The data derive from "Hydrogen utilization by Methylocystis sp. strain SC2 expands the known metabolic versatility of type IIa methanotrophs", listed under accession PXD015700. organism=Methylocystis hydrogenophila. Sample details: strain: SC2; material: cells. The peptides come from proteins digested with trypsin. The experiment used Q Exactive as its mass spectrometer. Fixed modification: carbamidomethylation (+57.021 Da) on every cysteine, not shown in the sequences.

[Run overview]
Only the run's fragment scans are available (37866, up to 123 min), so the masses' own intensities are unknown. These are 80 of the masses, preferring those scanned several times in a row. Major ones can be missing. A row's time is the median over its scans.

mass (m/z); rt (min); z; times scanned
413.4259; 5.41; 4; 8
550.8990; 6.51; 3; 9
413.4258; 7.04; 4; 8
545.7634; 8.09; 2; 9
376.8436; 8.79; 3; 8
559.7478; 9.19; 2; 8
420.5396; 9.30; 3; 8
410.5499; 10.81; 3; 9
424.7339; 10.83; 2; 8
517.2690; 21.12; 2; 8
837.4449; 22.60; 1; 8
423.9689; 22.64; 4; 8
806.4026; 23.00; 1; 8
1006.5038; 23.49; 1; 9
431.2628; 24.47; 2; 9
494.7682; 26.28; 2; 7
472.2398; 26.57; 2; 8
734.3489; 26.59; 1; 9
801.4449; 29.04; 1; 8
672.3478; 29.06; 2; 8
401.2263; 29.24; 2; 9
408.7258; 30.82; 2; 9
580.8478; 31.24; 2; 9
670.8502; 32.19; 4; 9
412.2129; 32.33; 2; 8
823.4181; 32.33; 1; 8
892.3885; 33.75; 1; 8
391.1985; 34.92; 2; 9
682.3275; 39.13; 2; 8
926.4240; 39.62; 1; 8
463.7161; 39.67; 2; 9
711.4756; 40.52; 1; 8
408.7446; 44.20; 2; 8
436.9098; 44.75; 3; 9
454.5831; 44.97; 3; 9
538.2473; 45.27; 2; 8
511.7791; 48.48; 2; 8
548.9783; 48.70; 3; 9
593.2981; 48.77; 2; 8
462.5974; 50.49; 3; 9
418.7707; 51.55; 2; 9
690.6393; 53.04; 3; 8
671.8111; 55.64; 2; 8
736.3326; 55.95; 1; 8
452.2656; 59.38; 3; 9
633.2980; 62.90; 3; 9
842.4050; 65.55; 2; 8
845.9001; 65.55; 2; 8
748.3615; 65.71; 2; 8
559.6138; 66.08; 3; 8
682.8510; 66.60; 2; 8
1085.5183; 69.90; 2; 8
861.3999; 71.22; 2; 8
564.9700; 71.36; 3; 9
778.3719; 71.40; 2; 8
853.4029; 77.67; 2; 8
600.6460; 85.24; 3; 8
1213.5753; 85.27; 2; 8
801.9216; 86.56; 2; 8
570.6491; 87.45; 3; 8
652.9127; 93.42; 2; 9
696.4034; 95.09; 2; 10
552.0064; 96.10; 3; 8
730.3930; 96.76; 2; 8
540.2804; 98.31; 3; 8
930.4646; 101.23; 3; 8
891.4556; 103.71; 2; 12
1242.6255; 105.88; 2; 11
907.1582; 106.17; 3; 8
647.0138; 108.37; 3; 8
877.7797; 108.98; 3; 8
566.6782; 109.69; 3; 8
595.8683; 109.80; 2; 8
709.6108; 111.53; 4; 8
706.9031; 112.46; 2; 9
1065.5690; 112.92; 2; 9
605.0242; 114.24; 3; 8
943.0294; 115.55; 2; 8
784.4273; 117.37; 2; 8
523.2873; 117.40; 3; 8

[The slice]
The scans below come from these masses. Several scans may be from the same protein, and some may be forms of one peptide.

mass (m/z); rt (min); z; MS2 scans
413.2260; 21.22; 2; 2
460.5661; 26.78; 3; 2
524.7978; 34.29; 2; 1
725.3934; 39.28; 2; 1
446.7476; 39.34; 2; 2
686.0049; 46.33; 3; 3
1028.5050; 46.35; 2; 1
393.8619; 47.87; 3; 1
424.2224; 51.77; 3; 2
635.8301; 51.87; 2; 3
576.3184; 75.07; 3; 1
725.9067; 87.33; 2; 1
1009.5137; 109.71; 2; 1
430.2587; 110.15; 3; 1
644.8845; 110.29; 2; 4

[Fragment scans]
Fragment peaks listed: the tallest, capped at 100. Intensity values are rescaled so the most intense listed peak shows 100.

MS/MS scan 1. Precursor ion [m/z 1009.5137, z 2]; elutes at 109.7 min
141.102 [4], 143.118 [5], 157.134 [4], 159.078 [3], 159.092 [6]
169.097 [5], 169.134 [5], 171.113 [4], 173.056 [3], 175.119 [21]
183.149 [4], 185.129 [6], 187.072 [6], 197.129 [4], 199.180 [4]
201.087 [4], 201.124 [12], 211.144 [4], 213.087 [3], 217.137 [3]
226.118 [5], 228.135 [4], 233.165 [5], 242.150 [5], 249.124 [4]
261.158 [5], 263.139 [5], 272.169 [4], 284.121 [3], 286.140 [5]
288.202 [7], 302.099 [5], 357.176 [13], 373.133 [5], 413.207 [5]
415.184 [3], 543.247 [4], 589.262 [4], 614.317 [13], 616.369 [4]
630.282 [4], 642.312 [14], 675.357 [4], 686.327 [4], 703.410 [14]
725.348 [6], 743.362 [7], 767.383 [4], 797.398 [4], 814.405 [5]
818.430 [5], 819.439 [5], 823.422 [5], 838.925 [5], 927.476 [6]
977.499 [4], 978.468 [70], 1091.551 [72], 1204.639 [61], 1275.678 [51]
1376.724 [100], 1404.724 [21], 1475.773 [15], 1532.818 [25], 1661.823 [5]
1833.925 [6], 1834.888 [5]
Top candidate: ALGDEGVTALICDSTNILR (99%)
Protein: Ribonuclease J (EHO51_00600, A0A3G8M2K1, Methylocystis rosea)
Fragment ions: 175.12 -> y1, 288.20 -> y2, 616.37 -> y5, 703.41 -> y6, 818.43 -> y7, 978.47 -> y8, 1091.55 -> y9, 1204.64 -> y10, 1275.68 -> y11, 1376.72 -> y12, 1475.77 -> y13, 1532.82 -> y14, 1661.82 -> y15, 1833.93 -> y17, 185.13 -> b2, 242.15 -> b3, 357.18 -> b4, 543.25 -> b6, 642.31 -> b7, 743.36 -> b8, 814.41 -> b9, 927.48 -> b10, 725.35 -> b8-H2O, 157.13 -> a2, 614.32 -> a7, 143.12 -> internal LG-CO, 159.08 -> internal EG-CO, 171.11 -> internal LG, 173.06 -> internal GD, 187.07 -> internal EG, 201.12 -> internal VT, 228.14 -> internal NI, 286.14 -> internal LGD, 302.10 -> internal GDE, 415.18 -> internal LGDE

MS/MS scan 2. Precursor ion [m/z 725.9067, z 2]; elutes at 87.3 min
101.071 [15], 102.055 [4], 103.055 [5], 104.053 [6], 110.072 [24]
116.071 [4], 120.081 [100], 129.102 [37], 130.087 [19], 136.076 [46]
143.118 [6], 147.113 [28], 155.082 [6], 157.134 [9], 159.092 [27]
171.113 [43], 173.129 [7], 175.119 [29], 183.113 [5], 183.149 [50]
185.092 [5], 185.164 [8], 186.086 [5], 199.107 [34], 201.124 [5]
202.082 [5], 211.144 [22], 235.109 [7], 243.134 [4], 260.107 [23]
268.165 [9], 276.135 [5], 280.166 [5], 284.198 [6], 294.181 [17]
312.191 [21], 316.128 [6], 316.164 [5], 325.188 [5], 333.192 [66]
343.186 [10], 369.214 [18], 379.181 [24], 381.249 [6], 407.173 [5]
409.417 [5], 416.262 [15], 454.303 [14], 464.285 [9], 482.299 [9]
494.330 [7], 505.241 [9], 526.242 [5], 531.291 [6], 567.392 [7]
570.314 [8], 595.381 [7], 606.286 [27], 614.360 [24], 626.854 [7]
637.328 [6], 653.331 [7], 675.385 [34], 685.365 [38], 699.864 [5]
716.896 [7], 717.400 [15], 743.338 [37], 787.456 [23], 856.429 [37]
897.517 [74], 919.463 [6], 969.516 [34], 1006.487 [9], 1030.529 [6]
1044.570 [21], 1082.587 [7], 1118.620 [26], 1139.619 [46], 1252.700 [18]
Top candidate: TPLGLLLHTGDWK (99%)
Protein: Ribonuclease J (EHO51_00600, A0A3G8M2K1, Methylocystis rosea)
Fragment ions: 147.11 -> y1, 333.19 -> y2, 505.24 -> y4, 606.29 -> y5, 743.34 -> y6, 856.43 -> y7, 969.52 -> y8, 1082.59 -> y9, 1139.62 -> y10, 570.31 -> y10^2+, 1252.70 -> y11, 626.85 -> y11^2+, 675.39 -> y12^2+, 199.11 -> b2, 312.19 -> b3, 369.21 -> b4, 482.30 -> b5, 595.38 -> b6, 1118.62 -> b11, 129.10 -> y1-H2O, 130.09 -> y1-NH3, 316.16 -> y2-NH3, 294.18 -> b3-H2O, 464.29 -> b5-H2O, 171.11 -> a2, 284.20 -> a3, 454.30 -> a5, 716.90 -> prec-H2O^2+, 717.40 -> prec-NH3^2+, 183.15 -> internal PL-CO, 211.14 -> internal PL, 268.17 -> internal PLG, 381.25 -> internal PLGL, 494.33 -> internal PLGLL, 110.07 -> immonium H, 159.09 -> immonium W

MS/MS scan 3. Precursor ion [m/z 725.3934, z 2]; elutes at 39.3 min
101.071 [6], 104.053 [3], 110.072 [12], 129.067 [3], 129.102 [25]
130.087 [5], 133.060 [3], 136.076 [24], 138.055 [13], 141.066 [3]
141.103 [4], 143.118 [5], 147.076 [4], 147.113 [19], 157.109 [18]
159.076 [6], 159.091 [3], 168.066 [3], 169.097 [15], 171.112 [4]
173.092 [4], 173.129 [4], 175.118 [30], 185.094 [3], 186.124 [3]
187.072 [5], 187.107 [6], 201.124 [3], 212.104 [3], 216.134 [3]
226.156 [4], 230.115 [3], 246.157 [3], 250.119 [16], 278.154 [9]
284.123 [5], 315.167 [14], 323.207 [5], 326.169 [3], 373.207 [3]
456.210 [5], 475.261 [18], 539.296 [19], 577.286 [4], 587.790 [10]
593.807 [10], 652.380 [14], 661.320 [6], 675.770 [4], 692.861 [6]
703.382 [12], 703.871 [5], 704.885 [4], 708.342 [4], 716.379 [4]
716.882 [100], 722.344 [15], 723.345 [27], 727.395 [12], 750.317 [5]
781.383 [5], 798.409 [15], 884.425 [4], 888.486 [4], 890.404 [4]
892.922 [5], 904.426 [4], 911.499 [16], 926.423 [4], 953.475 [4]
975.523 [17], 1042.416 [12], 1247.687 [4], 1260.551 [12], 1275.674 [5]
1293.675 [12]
Top candidate: RGPVELPPETQAR (99%)
Protein: Argininosuccinate lyase (EHO51_13925, A0A3G8M772, Methylocystis rosea)
Fragment ions: 175.12 -> y1, 246.16 -> y2, 475.26 -> y4, 798.41 -> y7, 911.50 -> y8, 1293.68 -> y12, 539.30 -> b5, 652.38 -> b6, 975.52 -> b9, 1275.67 -> b12, 157.11 -> y1-H2O, 781.38 -> y7-NH3, 593.81 -> b11-H2O^2+, 716.38 -> prec-H2O^2+, 716.88 -> prec-NH3^2+, 326.17 -> internal PVE, 456.21 -> internal PETQ, 101.07 -> immonium Q

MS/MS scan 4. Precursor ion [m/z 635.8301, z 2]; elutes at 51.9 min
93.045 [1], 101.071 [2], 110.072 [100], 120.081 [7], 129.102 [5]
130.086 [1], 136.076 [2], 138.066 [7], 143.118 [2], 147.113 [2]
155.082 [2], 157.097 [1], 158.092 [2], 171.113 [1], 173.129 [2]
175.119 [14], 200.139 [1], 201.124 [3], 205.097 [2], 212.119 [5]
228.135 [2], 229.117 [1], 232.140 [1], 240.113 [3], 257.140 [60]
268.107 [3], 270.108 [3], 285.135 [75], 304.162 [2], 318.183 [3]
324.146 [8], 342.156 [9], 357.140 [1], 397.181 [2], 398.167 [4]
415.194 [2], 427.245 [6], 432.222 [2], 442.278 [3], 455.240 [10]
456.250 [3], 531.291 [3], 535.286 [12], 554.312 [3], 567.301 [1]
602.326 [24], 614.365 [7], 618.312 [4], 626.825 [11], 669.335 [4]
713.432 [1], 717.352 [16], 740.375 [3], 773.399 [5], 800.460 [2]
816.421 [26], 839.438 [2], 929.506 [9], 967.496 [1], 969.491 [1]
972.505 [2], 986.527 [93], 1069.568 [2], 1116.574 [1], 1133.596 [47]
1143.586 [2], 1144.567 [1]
Top candidate: HFGIVDAVQER (99%)
Protein: a variant or close relative of ATP-dependent Clp protease proteolytic subunit (clpP, A0ABX6EFE0, Methylocystis rosea)
Fragment ions: 175.12 -> y1, 304.16 -> y2, 432.22 -> y3, 531.29 -> y4, 602.33 -> y5, 717.35 -> y6, 816.42 -> y7, 929.51 -> y8, 986.53 -> y9, 1133.60 -> y10, 567.30 -> y10^2+, 285.14 -> b2, 342.16 -> b3, 455.24 -> b4, 554.31 -> b5, 669.34 -> b6, 740.38 -> b7, 839.44 -> b8, 967.50 -> b9, 158.09 -> y1-NH3, 415.19 -> y3-NH3, 456.25 -> y8-H2O^2+, 969.49 -> y9-NH3, 1116.57 -> y10-NH3, 324.15 -> b3-H2O, 257.14 -> a2, 427.25 -> a4, 626.83 -> prec-H2O^2+, 143.12 -> internal GI-CO, 171.11 -> internal GI, 200.14 -> internal VQ-CO, 205.10 -> internal FG, 228.14 -> internal VQ, 318.18 -> internal FGI, 101.07 -> immonium Q, 110.07 -> immonium H, 120.08 -> immonium F

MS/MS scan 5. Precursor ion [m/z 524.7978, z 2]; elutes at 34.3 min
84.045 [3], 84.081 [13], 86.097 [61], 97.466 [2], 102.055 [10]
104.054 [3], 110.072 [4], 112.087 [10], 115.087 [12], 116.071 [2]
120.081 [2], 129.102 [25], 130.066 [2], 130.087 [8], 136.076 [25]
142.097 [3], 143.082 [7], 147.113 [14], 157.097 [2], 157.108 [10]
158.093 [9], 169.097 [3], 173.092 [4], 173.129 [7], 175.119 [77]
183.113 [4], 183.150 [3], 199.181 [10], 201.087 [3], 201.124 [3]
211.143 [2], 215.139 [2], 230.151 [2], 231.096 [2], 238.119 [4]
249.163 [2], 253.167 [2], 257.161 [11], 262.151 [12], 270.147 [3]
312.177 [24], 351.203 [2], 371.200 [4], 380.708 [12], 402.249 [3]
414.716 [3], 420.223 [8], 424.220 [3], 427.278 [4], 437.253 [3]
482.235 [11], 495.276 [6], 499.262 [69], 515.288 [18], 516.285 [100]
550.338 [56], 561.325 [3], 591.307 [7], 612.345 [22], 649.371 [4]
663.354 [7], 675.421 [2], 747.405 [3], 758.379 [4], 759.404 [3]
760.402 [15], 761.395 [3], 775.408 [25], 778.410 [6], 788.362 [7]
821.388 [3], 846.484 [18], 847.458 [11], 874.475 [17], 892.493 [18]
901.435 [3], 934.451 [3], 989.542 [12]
Top candidate: RLNDIYVR (98%)
Protein: ATP-dependent Clp protease proteolytic subunit (clpP, A0ABX6EFE0, Methylocystis rosea)
Fragment ions: 175.12 -> y1, 437.25 -> y3, 550.34 -> y4, 892.49 -> y7, 499.26 -> b4, 612.35 -> b5, 775.41 -> b6, 874.48 -> b7, 157.11 -> y1-H2O, 158.09 -> y1-NH3, 257.16 -> y2-NH3, 420.22 -> y3-NH3, 761.40 -> y6-H2O, 253.17 -> b2-NH3, 482.24 -> b4-NH3, 758.38 -> b6-NH3, 846.48 -> a7, 516.29 -> prec-NH3^2+, 86.10 -> immonium L/I, 112.09 -> immonium R-NH3, 136.08 -> immonium Y

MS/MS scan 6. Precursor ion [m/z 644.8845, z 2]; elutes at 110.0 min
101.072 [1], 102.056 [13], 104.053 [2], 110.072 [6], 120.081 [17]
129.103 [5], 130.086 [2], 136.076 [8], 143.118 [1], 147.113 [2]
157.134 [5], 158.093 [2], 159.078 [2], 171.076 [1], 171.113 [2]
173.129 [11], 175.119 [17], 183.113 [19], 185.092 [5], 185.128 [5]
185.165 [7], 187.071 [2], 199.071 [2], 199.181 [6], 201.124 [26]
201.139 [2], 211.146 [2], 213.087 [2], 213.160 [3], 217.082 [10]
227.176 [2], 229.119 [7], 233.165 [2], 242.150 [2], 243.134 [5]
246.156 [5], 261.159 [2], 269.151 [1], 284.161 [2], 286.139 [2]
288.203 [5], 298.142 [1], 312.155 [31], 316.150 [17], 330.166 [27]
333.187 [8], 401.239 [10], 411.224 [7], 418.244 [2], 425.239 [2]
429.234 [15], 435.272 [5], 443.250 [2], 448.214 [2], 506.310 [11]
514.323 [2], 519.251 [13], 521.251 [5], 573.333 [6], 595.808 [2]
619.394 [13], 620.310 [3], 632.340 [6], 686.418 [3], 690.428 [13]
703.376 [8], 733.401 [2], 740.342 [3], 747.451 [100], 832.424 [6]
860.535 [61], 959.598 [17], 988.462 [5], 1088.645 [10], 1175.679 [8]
Top candidate: LSEVLGALAFLR (75%) / LSEVIGALAFLR (20%)
I/L variants: identical fragment masses.
Protein: TIGR02301 family protein (F7D13_08860, A0ABX6EI70, Methylocystis rosea)
Fragment ions (first sequence): 175.12 -> y1, 288.20 -> y2, 435.27 -> y3, 506.31 -> y4, 619.39 -> y5, 690.43 -> y6, 747.45 -> y7, 860.54 -> y8, 959.60 -> y9, 1088.65 -> y10, 1175.68 -> y11, 201.12 -> b2, 330.17 -> b3, 429.23 -> b4, 158.09 -> y1-NH3, 418.24 -> y3-NH3, 183.11 -> b2-H2O, 312.16 -> b3-H2O, 411.22 -> b4-H2O, 173.13 -> a2, 401.24 -> a4, 143.12 -> internal LG-CO, 157.13 -> internal AL-CO, 171.11 -> internal LG, 185.13 -> internal AL, 185.17 -> internal VL-CO, 199.07 -> internal SE-H2O, 213.16 -> internal VL, 217.08 -> internal SE, 229.12 -> internal EV, 233.17 -> internal FL-CO, 242.15 -> internal LGA, 261.16 -> internal FL, 298.14 -> internal SEV-H2O, 316.15 -> internal SEV, 102.06 -> immonium E, 120.08 -> immonium F

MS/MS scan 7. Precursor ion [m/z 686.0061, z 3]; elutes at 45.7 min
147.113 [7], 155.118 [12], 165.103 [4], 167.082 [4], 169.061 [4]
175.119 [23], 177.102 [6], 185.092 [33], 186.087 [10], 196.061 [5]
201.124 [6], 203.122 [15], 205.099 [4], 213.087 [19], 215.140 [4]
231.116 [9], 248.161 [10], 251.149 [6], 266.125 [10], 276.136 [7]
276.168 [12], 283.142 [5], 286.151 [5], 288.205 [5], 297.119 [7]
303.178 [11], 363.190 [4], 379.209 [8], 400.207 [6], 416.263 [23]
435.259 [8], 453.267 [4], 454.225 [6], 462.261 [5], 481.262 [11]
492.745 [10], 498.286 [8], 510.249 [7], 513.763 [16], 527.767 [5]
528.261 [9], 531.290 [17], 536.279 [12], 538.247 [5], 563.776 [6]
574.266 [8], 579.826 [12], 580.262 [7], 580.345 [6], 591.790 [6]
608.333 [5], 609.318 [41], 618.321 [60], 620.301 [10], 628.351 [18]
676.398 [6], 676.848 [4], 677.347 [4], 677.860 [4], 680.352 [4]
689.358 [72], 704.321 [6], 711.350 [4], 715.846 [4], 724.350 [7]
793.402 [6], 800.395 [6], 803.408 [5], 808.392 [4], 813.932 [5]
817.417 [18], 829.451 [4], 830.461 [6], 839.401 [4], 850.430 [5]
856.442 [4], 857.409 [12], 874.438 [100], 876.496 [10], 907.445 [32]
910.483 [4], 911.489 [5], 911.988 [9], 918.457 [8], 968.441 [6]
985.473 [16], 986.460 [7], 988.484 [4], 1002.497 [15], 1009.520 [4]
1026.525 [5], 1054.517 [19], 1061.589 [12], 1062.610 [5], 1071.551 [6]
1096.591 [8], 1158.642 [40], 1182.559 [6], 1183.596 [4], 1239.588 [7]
Top candidate: VMLHQPSGGFQGQASDIQR (99%)
Protein: ATP-dependent Clp protease proteolytic subunit (clpP, A0ABX6EFE0, Methylocystis rosea)
Fragment ions: 175.12 -> y1, 303.18 -> y2, 416.26 -> y3, 531.29 -> y4, 618.32 -> y5, 689.36 -> y6, 817.42 -> y7, 874.44 -> y8, 1002.50 -> y9, 724.35 -> y14^2+, 231.12 -> b2, 481.26 -> b4, 609.32 -> b5, 793.40 -> b7, 850.43 -> b8, 907.45 -> b9, 454.23 -> b9^2+, 1054.52 -> b10, 591.79 -> b11^2+, 1239.59 -> b12, 620.30 -> b12^2+, 286.15 -> y2-NH3, 800.40 -> y7-NH3, 400.21 -> y7-H2O^2+, 857.41 -> y8-NH3, 985.47 -> y9-NH3, 492.75 -> y9-H2O^2+, 203.12 -> a2, 453.27 -> a4, 1026.53 -> a10, 167.08 -> internal PS-H2O, 177.10 -> internal GF-CO, 185.09 -> internal PS, 186.09 -> internal QG, 205.10 -> internal GF, 251.15 -> internal LH, 266.13 -> internal HQ, 276.14 -> internal FQ, 379.21 -> internal LHQ, 510.25 -> internal MLHQ, 574.27 -> internal PSGGFQ

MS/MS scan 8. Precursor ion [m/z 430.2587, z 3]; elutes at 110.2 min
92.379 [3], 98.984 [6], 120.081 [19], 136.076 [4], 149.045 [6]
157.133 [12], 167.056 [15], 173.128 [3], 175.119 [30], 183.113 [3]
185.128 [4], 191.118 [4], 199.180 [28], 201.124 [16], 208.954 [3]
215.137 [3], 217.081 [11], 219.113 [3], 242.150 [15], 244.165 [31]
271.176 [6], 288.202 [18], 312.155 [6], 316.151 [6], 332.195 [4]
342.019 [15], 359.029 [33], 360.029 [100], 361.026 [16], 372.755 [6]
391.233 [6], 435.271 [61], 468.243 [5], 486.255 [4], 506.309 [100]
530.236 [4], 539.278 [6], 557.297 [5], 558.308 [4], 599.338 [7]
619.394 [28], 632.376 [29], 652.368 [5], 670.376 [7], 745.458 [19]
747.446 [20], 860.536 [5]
Top candidate: LSEVLGALAFLR (75%) / LSEVIGALAFLR (20%)
I/L variants: identical fragment masses.
Protein: TIGR02301 family protein (F7D13_08860, A0ABX6EI70, Methylocystis rosea)
Fragment ions (first sequence): 175.12 -> y1, 288.20 -> y2, 435.27 -> y3, 506.31 -> y4, 619.39 -> y5, 747.45 -> y7, 860.54 -> y8, 201.12 -> b2, 599.34 -> b6, 670.38 -> b7, 271.18 -> y2-NH3, 183.11 -> b2-H2O, 312.16 -> b3-H2O, 652.37 -> b7-H2O, 173.13 -> a2, 157.13 -> internal AL-CO, 185.13 -> internal AL, 191.12 -> internal AF-CO, 217.08 -> internal SE, 219.11 -> internal AF, 242.15 -> internal LGA, 316.15 -> internal SEV, 332.20 -> internal LAF, 120.08 -> immonium F

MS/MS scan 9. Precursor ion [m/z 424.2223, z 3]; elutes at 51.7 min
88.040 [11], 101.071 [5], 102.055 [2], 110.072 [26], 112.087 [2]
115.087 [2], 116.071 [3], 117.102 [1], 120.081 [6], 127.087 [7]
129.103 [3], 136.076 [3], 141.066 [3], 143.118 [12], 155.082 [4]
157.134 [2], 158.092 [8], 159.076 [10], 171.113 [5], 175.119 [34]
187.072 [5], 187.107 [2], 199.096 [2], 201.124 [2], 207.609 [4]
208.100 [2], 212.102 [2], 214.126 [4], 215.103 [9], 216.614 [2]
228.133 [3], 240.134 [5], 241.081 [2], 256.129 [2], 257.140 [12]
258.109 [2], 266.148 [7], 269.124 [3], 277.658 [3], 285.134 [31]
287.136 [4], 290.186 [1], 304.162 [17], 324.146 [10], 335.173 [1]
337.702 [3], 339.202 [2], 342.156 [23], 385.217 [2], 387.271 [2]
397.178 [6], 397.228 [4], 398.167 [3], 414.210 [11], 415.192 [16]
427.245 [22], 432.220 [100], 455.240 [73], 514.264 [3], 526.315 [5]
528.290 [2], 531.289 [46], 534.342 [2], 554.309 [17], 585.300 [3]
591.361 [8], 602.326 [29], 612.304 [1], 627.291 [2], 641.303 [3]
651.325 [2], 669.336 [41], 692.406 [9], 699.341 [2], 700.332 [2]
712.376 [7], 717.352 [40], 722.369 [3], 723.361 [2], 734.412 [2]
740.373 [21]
Same neutral mass as scan 4, in a different charge state and at about the same time. Recurring here: that scan's b6, b7, y1, y2, y3, y4, y5 and y6.
Top candidate: HFGIVDAVQER (99%)
Protein: a variant or close relative of ATP-dependent Clp protease proteolytic subunit (clpP, A0ABX6EFE0, Methylocystis rosea)
Fragment ions: 175.12 -> y1, 304.16 -> y2, 432.22 -> y3, 216.61 -> y3^2+, 531.29 -> y4, 266.15 -> y4^2+, 602.33 -> y5, 717.35 -> y6, 285.13 -> b2, 342.16 -> b3, 455.24 -> b4, 554.31 -> b5, 277.66 -> b5^2+, 669.34 -> b6, 335.17 -> b6^2+, 740.37 -> b7, 158.09 -> y1-NH3, 287.14 -> y2-NH3, 414.21 -> y3-H2O, 415.19 -> y3-NH3, 207.61 -> y3-H2O^2+, 208.10 -> y3-NH3^2+, 514.26 -> y4-NH3, 585.30 -> y5-NH3, 699.34 -> y6-H2O, 700.33 -> y6-NH3, 324.15 -> b3-H2O, 651.33 -> b6-H2O, 722.37 -> b7-H2O, 257.14 -> a2, 427.25 -> a4, 526.32 -> a5, 712.38 -> a7, 143.12 -> internal GI-CO, 159.08 -> internal DA-CO, 171.11 -> internal GI, 187.07 -> internal DA, 187.11 -> internal VD-CO, 215.10 -> internal VD, 228.13 -> internal VQ, 258.11 -> internal QE, 88.04 -> immonium D, 101.07 -> immonium Q, 102.06 -> immonium E, 110.07 -> immonium H, 112.09 -> immonium R-NH3, 120.08 -> immonium F

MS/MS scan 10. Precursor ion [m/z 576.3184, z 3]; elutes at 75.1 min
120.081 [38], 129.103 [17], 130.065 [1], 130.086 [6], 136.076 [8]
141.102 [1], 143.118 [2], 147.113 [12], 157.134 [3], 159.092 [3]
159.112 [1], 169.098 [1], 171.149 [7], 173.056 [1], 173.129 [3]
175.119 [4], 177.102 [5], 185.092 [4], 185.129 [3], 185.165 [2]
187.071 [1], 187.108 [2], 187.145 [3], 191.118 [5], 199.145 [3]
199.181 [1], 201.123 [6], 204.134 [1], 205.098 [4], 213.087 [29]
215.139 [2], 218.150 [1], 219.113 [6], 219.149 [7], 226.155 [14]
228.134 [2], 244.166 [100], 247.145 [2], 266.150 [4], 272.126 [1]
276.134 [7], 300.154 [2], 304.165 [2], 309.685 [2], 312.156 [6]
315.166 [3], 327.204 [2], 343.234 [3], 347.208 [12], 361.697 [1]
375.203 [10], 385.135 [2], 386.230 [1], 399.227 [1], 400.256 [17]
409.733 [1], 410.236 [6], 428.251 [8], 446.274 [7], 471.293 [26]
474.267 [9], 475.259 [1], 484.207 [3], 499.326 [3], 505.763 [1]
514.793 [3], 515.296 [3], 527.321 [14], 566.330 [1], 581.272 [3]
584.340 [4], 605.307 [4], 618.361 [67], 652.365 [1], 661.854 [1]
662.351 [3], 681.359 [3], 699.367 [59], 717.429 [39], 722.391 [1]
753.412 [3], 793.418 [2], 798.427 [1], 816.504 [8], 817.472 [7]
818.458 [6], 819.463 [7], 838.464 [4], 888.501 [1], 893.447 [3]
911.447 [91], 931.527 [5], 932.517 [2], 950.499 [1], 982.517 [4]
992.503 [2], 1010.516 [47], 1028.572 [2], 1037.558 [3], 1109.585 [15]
Top candidate: KGELVGDPDVVFAGVPK (99%)
Protein: Ribonuclease J (EHO51_00600, A0A3G8M2K1, Methylocystis rosea)
Fragment ions: 147.11 -> y1, 244.17 -> y2, 343.23 -> y3, 400.26 -> y4, 471.29 -> y5, 618.36 -> y6, 309.69 -> y6^2+, 717.43 -> y7, 816.50 -> y8, 931.53 -> y9, 1028.57 -> y10, 514.79 -> y10^2+, 315.17 -> b3, 428.25 -> b4, 527.32 -> b5, 584.34 -> b6, 699.37 -> b7, 911.45 -> b9, 1010.52 -> b10, 505.76 -> b10^2+, 1109.59 -> b11, 129.10 -> y1-H2O, 130.09 -> y1-NH3, 226.16 -> y2-H2O, 169.10 -> b2-NH3, 410.24 -> b4-H2O, 566.33 -> b6-H2O, 681.36 -> b7-H2O, 992.50 -> b10-H2O, 499.33 -> a5, 982.52 -> a10, 171.15 -> internal VV-CO, 173.06 -> internal GD, 185.09 -> internal DP-CO, 187.07 -> internal GE, 191.12 -> internal FA-CO, 199.15 -> internal VV, 213.09 -> internal DP, 219.11 -> internal FA, 219.15 -> internal VF-CO, 228.13 -> internal AGV, 247.15 -> internal VF, 272.13 -> internal VGD, 276.13 -> internal FAG, 300.15 -> internal GEL, 312.16 -> internal PDV, 375.20 -> internal VFAG, 385.14 -> internal GDPD, 399.23 -> internal GELV, 120.08 -> immonium F, 515.30 -> y10^2+ isotope

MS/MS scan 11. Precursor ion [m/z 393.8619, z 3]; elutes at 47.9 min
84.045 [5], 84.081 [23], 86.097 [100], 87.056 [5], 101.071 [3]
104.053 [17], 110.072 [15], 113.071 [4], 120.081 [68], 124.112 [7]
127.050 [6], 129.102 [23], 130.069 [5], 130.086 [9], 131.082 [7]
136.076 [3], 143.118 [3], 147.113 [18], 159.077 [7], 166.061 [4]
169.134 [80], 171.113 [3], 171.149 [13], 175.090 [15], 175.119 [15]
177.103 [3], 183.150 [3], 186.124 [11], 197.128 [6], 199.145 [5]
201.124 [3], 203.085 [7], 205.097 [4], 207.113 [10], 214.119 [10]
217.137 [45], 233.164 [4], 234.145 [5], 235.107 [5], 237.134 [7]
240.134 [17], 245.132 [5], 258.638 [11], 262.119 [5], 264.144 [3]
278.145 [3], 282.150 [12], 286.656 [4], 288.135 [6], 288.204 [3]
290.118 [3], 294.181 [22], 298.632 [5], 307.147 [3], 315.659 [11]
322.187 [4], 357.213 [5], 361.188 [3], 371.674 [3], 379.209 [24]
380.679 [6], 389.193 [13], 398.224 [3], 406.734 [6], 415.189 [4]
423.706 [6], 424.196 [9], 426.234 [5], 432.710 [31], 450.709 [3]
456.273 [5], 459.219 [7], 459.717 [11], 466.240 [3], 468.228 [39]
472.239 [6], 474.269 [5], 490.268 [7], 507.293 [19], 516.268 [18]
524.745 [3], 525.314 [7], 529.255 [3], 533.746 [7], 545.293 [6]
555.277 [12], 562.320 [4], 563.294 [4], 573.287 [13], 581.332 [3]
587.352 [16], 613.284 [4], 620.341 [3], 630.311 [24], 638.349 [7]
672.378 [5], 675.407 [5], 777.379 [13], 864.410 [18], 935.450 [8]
Top candidate: LMASFNHGFR (99%)
Protein: TIGR02301 family protein (F7D13_08860, A0ABX6EI70, Methylocystis rosea)
Fragment ions: 175.12 -> y1, 322.19 -> y2, 379.21 -> y3, 516.27 -> y4, 258.64 -> y4^2+, 630.31 -> y5, 315.66 -> y5^2+, 777.38 -> y6, 389.19 -> y6^2+, 864.41 -> y7, 432.71 -> y7^2+, 935.45 -> y8, 468.23 -> y8^2+, 533.75 -> y9^2+, 245.13 -> b2, 613.28 -> y5-NH3, 307.15 -> y5-NH3^2+, 380.68 -> y6-NH3^2+, 423.71 -> y7-H2O^2+, 424.20 -> y7-NH3^2+, 459.22 -> y8-H2O^2+, 459.72 -> y8-NH3^2+, 524.75 -> y9-H2O^2+, 217.14 -> a2, 131.08 -> internal AS-CO, 159.08 -> internal AS, 175.09 -> internal MA-CO, 177.10 -> internal GF-CO, 203.09 -> internal MA, 205.10 -> internal GF, 207.11 -> internal SF-CO, 235.11 -> internal SF, 262.12 -> internal FN, 290.12 -> internal MAS, 86.10 -> immonium L/I, 87.06 -> immonium N, 104.05 -> immonium M, 110.07 -> immonium H, 120.08 -> immonium F

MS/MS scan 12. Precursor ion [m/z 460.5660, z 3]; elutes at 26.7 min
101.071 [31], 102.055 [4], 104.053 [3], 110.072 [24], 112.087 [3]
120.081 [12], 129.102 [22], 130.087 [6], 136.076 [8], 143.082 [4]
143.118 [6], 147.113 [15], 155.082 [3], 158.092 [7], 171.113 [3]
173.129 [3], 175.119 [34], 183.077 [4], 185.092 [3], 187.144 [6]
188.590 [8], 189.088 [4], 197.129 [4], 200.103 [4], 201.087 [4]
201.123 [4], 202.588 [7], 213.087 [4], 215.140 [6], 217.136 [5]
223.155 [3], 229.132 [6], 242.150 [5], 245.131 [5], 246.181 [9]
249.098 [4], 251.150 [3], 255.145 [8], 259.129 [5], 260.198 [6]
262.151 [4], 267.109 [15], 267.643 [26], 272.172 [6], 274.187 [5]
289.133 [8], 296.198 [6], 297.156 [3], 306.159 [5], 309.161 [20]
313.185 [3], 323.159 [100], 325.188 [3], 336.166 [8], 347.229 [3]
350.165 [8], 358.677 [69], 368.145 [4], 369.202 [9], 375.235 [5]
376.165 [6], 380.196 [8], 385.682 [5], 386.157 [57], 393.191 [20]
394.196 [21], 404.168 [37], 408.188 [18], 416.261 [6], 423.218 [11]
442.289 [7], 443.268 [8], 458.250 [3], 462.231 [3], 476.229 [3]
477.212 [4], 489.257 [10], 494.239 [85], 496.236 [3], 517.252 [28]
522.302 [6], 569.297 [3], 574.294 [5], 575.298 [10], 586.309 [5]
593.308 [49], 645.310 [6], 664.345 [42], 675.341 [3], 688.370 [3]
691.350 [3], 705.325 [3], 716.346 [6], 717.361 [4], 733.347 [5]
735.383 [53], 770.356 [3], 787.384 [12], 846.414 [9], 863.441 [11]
Top candidate: no reliable match

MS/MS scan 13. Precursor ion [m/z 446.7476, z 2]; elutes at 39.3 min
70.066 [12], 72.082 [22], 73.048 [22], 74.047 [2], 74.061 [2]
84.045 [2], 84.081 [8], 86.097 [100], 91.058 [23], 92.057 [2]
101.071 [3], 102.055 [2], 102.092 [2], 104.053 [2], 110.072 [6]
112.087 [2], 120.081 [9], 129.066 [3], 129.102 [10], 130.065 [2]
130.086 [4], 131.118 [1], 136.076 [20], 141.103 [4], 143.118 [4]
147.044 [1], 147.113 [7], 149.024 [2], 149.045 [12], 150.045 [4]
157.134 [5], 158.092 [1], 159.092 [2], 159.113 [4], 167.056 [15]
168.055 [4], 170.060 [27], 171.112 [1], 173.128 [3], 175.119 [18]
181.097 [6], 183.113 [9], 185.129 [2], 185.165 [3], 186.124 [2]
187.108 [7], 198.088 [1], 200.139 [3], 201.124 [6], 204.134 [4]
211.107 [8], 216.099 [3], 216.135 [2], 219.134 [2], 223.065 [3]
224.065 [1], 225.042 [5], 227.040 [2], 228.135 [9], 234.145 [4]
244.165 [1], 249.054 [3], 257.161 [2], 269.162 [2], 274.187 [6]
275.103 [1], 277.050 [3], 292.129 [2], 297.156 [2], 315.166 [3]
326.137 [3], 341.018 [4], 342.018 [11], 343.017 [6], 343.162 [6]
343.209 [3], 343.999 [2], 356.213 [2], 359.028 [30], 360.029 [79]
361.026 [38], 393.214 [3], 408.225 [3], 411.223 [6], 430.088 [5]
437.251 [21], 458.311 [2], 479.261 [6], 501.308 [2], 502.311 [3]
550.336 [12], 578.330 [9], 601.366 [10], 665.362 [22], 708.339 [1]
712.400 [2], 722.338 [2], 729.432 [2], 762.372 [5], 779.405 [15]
Against scan 5, the neutral mass is about 156.10 Da lighter. The peaks in common include that scan's y1, y3 and y4. Moved by the same mass: that scan's b4 to 343.16 (b3 here).
Top candidate: LNDIYVR (99%)
Protein: ATP-dependent Clp protease proteolytic subunit (clpP, A0ABX6EFE0, Methylocystis rosea)
Fragment ions: 175.12 -> y1, 274.19 -> y2, 437.25 -> y3, 550.34 -> y4, 665.36 -> y5, 779.41 -> y6, 228.14 -> b2, 343.16 -> b3, 158.09 -> y1-NH3, 257.16 -> y2-NH3, 762.37 -> y6-NH3, 211.11 -> b2-NH3, 326.14 -> b3-NH3, 200.14 -> a2, 315.17 -> a3, 72.08 -> immonium V, 86.10 -> immonium L/I, 112.09 -> immonium R-NH3, 136.08 -> immonium Y

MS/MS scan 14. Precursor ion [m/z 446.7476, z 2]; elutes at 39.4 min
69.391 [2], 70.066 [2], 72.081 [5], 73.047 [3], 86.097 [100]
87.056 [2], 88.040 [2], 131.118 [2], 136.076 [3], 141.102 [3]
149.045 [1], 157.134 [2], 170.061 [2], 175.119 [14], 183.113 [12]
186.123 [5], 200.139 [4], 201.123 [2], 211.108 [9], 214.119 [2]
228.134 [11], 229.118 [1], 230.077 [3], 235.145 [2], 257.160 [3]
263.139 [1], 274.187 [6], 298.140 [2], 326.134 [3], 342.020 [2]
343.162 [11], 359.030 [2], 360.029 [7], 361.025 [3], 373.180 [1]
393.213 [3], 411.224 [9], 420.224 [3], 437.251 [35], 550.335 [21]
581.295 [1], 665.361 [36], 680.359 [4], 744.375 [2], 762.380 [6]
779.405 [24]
The same precursor as scan 13 and at about the same time. The peaks in common include that scan's b2, b3, y1, y2, y3, y4, y5 and y6.
Top candidate: LNDIYVR (99%)
Protein: ATP-dependent Clp protease proteolytic subunit (clpP, A0ABX6EFE0, Methylocystis rosea)
Fragment ions: 175.12 -> y1, 274.19 -> y2, 437.25 -> y3, 550.34 -> y4, 665.36 -> y5, 779.41 -> y6, 228.13 -> b2, 343.16 -> b3, 257.16 -> y2-NH3, 420.22 -> y3-NH3, 762.38 -> y6-NH3, 211.11 -> b2-NH3, 326.13 -> b3-NH3, 200.14 -> a2, 201.12 -> internal DI-CO, 229.12 -> internal DI, 230.08 -> internal ND, 235.15 -> internal YV-CO, 263.14 -> internal YV, 72.08 -> immonium V, 86.10 -> immonium L/I, 87.06 -> immonium N, 88.04 -> immonium D, 136.08 -> immonium Y

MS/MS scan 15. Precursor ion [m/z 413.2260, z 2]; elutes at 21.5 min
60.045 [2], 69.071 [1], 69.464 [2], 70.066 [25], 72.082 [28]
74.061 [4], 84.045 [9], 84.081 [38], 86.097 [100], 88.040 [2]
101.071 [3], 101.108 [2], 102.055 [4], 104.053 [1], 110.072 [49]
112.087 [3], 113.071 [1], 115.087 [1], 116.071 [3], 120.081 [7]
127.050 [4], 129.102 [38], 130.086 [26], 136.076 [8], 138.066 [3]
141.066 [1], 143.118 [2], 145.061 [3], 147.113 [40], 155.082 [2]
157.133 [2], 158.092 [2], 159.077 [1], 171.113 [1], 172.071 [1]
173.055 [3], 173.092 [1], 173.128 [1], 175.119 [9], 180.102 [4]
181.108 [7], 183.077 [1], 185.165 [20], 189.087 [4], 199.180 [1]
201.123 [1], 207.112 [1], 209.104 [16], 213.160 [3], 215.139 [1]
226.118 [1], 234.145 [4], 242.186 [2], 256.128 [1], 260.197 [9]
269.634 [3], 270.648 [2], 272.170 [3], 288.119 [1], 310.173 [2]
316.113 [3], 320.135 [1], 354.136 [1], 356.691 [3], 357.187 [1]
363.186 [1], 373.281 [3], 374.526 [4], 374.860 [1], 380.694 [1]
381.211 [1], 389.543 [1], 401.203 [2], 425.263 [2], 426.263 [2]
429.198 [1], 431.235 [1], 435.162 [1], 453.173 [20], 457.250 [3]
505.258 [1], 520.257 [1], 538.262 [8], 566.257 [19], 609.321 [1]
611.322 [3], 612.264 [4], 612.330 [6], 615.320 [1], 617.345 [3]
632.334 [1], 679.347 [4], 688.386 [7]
Top candidate: HAEDILK (98%)
Protein: ATP-dependent Clp protease proteolytic subunit (clpP, A0ABX6EFE0, Methylocystis rosea)
Fragment ions: 147.11 -> y1, 260.20 -> y2, 373.28 -> y3, 617.35 -> y5, 688.39 -> y6, 209.10 -> b2, 453.17 -> b4, 566.26 -> b5, 679.35 -> b6, 129.10 -> y1-H2O, 130.09 -> y1-NH3, 242.19 -> y2-H2O, 320.14 -> b3-H2O, 435.16 -> b4-H2O, 181.11 -> a2, 538.26 -> a5, 316.11 -> internal AED, 429.20 -> internal AEDI, 84.05 -> immonium E-H2O, 84.08 -> immonium K-NH3, 86.10 -> immonium L/I, 88.04 -> immonium D, 101.11 -> immonium K, 102.06 -> immonium E, 110.07 -> immonium H

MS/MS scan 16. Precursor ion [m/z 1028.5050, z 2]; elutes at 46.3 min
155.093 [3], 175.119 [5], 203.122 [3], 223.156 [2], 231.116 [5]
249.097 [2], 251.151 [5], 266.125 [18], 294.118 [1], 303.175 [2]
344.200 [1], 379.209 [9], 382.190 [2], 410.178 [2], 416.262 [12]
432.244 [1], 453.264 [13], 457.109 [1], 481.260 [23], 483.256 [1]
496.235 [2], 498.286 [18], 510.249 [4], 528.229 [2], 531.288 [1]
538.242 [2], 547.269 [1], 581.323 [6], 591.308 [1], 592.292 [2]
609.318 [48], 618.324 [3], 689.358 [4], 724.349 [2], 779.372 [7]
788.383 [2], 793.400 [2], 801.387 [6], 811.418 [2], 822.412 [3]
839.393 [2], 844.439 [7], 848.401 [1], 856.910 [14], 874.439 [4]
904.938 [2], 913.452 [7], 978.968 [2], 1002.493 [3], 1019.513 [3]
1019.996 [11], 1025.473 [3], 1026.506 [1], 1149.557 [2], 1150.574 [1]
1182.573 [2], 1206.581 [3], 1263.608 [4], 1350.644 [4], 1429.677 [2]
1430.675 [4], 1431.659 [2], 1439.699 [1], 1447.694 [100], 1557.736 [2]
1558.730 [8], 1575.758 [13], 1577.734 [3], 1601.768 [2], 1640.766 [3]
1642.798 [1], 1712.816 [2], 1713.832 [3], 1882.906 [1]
The same neutral mass as scan 7, at another charge. Recurring here: that scan's y2, y3, y4, y5, y6, y8, y9 and y14^2+.
Top candidate: VMLHQPSGGFQGQASDIQR (99%)
Protein: ATP-dependent Clp protease proteolytic subunit (clpP, A0ABX6EFE0, Methylocystis rosea)
Fragment ions: 175.12 -> y1, 303.18 -> y2, 416.26 -> y3, 531.29 -> y4, 618.32 -> y5, 689.36 -> y6, 874.44 -> y8, 1002.49 -> y9, 1149.56 -> y10, 1206.58 -> y11, 1263.61 -> y12, 1350.64 -> y13, 1447.69 -> y14, 724.35 -> y14^2+, 1575.76 -> y15, 788.38 -> y15^2+, 1712.82 -> y16, 856.91 -> y16^2+, 913.45 -> y17^2+, 978.97 -> y18^2+, 231.12 -> b2, 344.20 -> b3, 481.26 -> b4, 609.32 -> b5, 793.40 -> b7, 1182.57 -> b11, 1640.77 -> b16, 1429.68 -> y14-H2O, 1430.68 -> y14-NH3, 1557.74 -> y15-H2O, 1558.73 -> y15-NH3, 779.37 -> y15-H2O^2+, 848.40 -> y16-NH3^2+, 904.94 -> y17-NH3^2+, 591.31 -> b5-H2O, 592.29 -> b5-NH3, 203.12 -> a2, 453.26 -> a4, 581.32 -> a5, 1019.51 -> prec-H2O^2+, 1020.00 -> prec-NH3^2+, 223.16 -> internal LH-CO, 251.15 -> internal LH, 266.13 -> internal HQ, 379.21 -> internal LHQ, 382.19 -> internal MLH, 510.25 -> internal MLHQ, 1713.83 -> y16 isotope

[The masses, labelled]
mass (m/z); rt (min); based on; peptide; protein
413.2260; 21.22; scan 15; HAEDILK; clpP
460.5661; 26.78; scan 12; not assigned; -
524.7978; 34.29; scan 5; RLNDIYVR; clpP
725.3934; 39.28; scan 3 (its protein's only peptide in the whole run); RGPVELPPETQAR; Argininosuccinate lyase (A0A3G8M772) (rests on one peptide)
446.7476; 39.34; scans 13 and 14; LNDIYVR; clpP
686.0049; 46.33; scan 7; VMLHQPSGGFQGQASDIQR; clpP
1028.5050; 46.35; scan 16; VMLHQPSGGFQGQASDIQR; clpP
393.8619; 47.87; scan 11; LMASFNHGFR; TIGR02301 family protein (A0ABX6EI70)
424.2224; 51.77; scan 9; HFGIVDAVQER; a variant or close relative of clpP
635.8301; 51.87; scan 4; HFGIVDAVQER; a variant or close relative of clpP
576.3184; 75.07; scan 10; KGELVGDPDVVFAGVPK; Ribonuclease J (A0A3G8M2K1)
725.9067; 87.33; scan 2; TPLGLLLHTGDWK; Ribonuclease J (A0A3G8M2K1)
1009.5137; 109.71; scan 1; ALGDEGVTALICDSTNILR; Ribonuclease J (A0A3G8M2K1)
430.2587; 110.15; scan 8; LSEVLGALAFLR (I or L uncertain); TIGR02301 family protein (A0ABX6EI70)
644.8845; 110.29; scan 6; LSEVLGALAFLR (I or L uncertain); TIGR02301 family protein (A0ABX6EI70)

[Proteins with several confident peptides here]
- Scans 1, 2 and 10: 3 peptides of Ribonuclease J (EHO51_00600, A0A3G8M2K1, Methylocystis rosea). These scans cover residues 157-169, 187-205 and 477-493 of its 556 residues.
- Scans 4, 5, 7, 9, 13, 14, 15 and 16: 5 peptides of ATP-dependent Clp protease proteolytic subunit (clpP, A0ABX6EFE0, Methylocystis rosea) or of its close relatives.
- Scans 6, 8 and 11: 2 peptides of TIGR02301 family protein (F7D13_08860, A0ABX6EI70, Methylocystis rosea). These scans cover residues 108-119 and 151-160 of its 198 residues.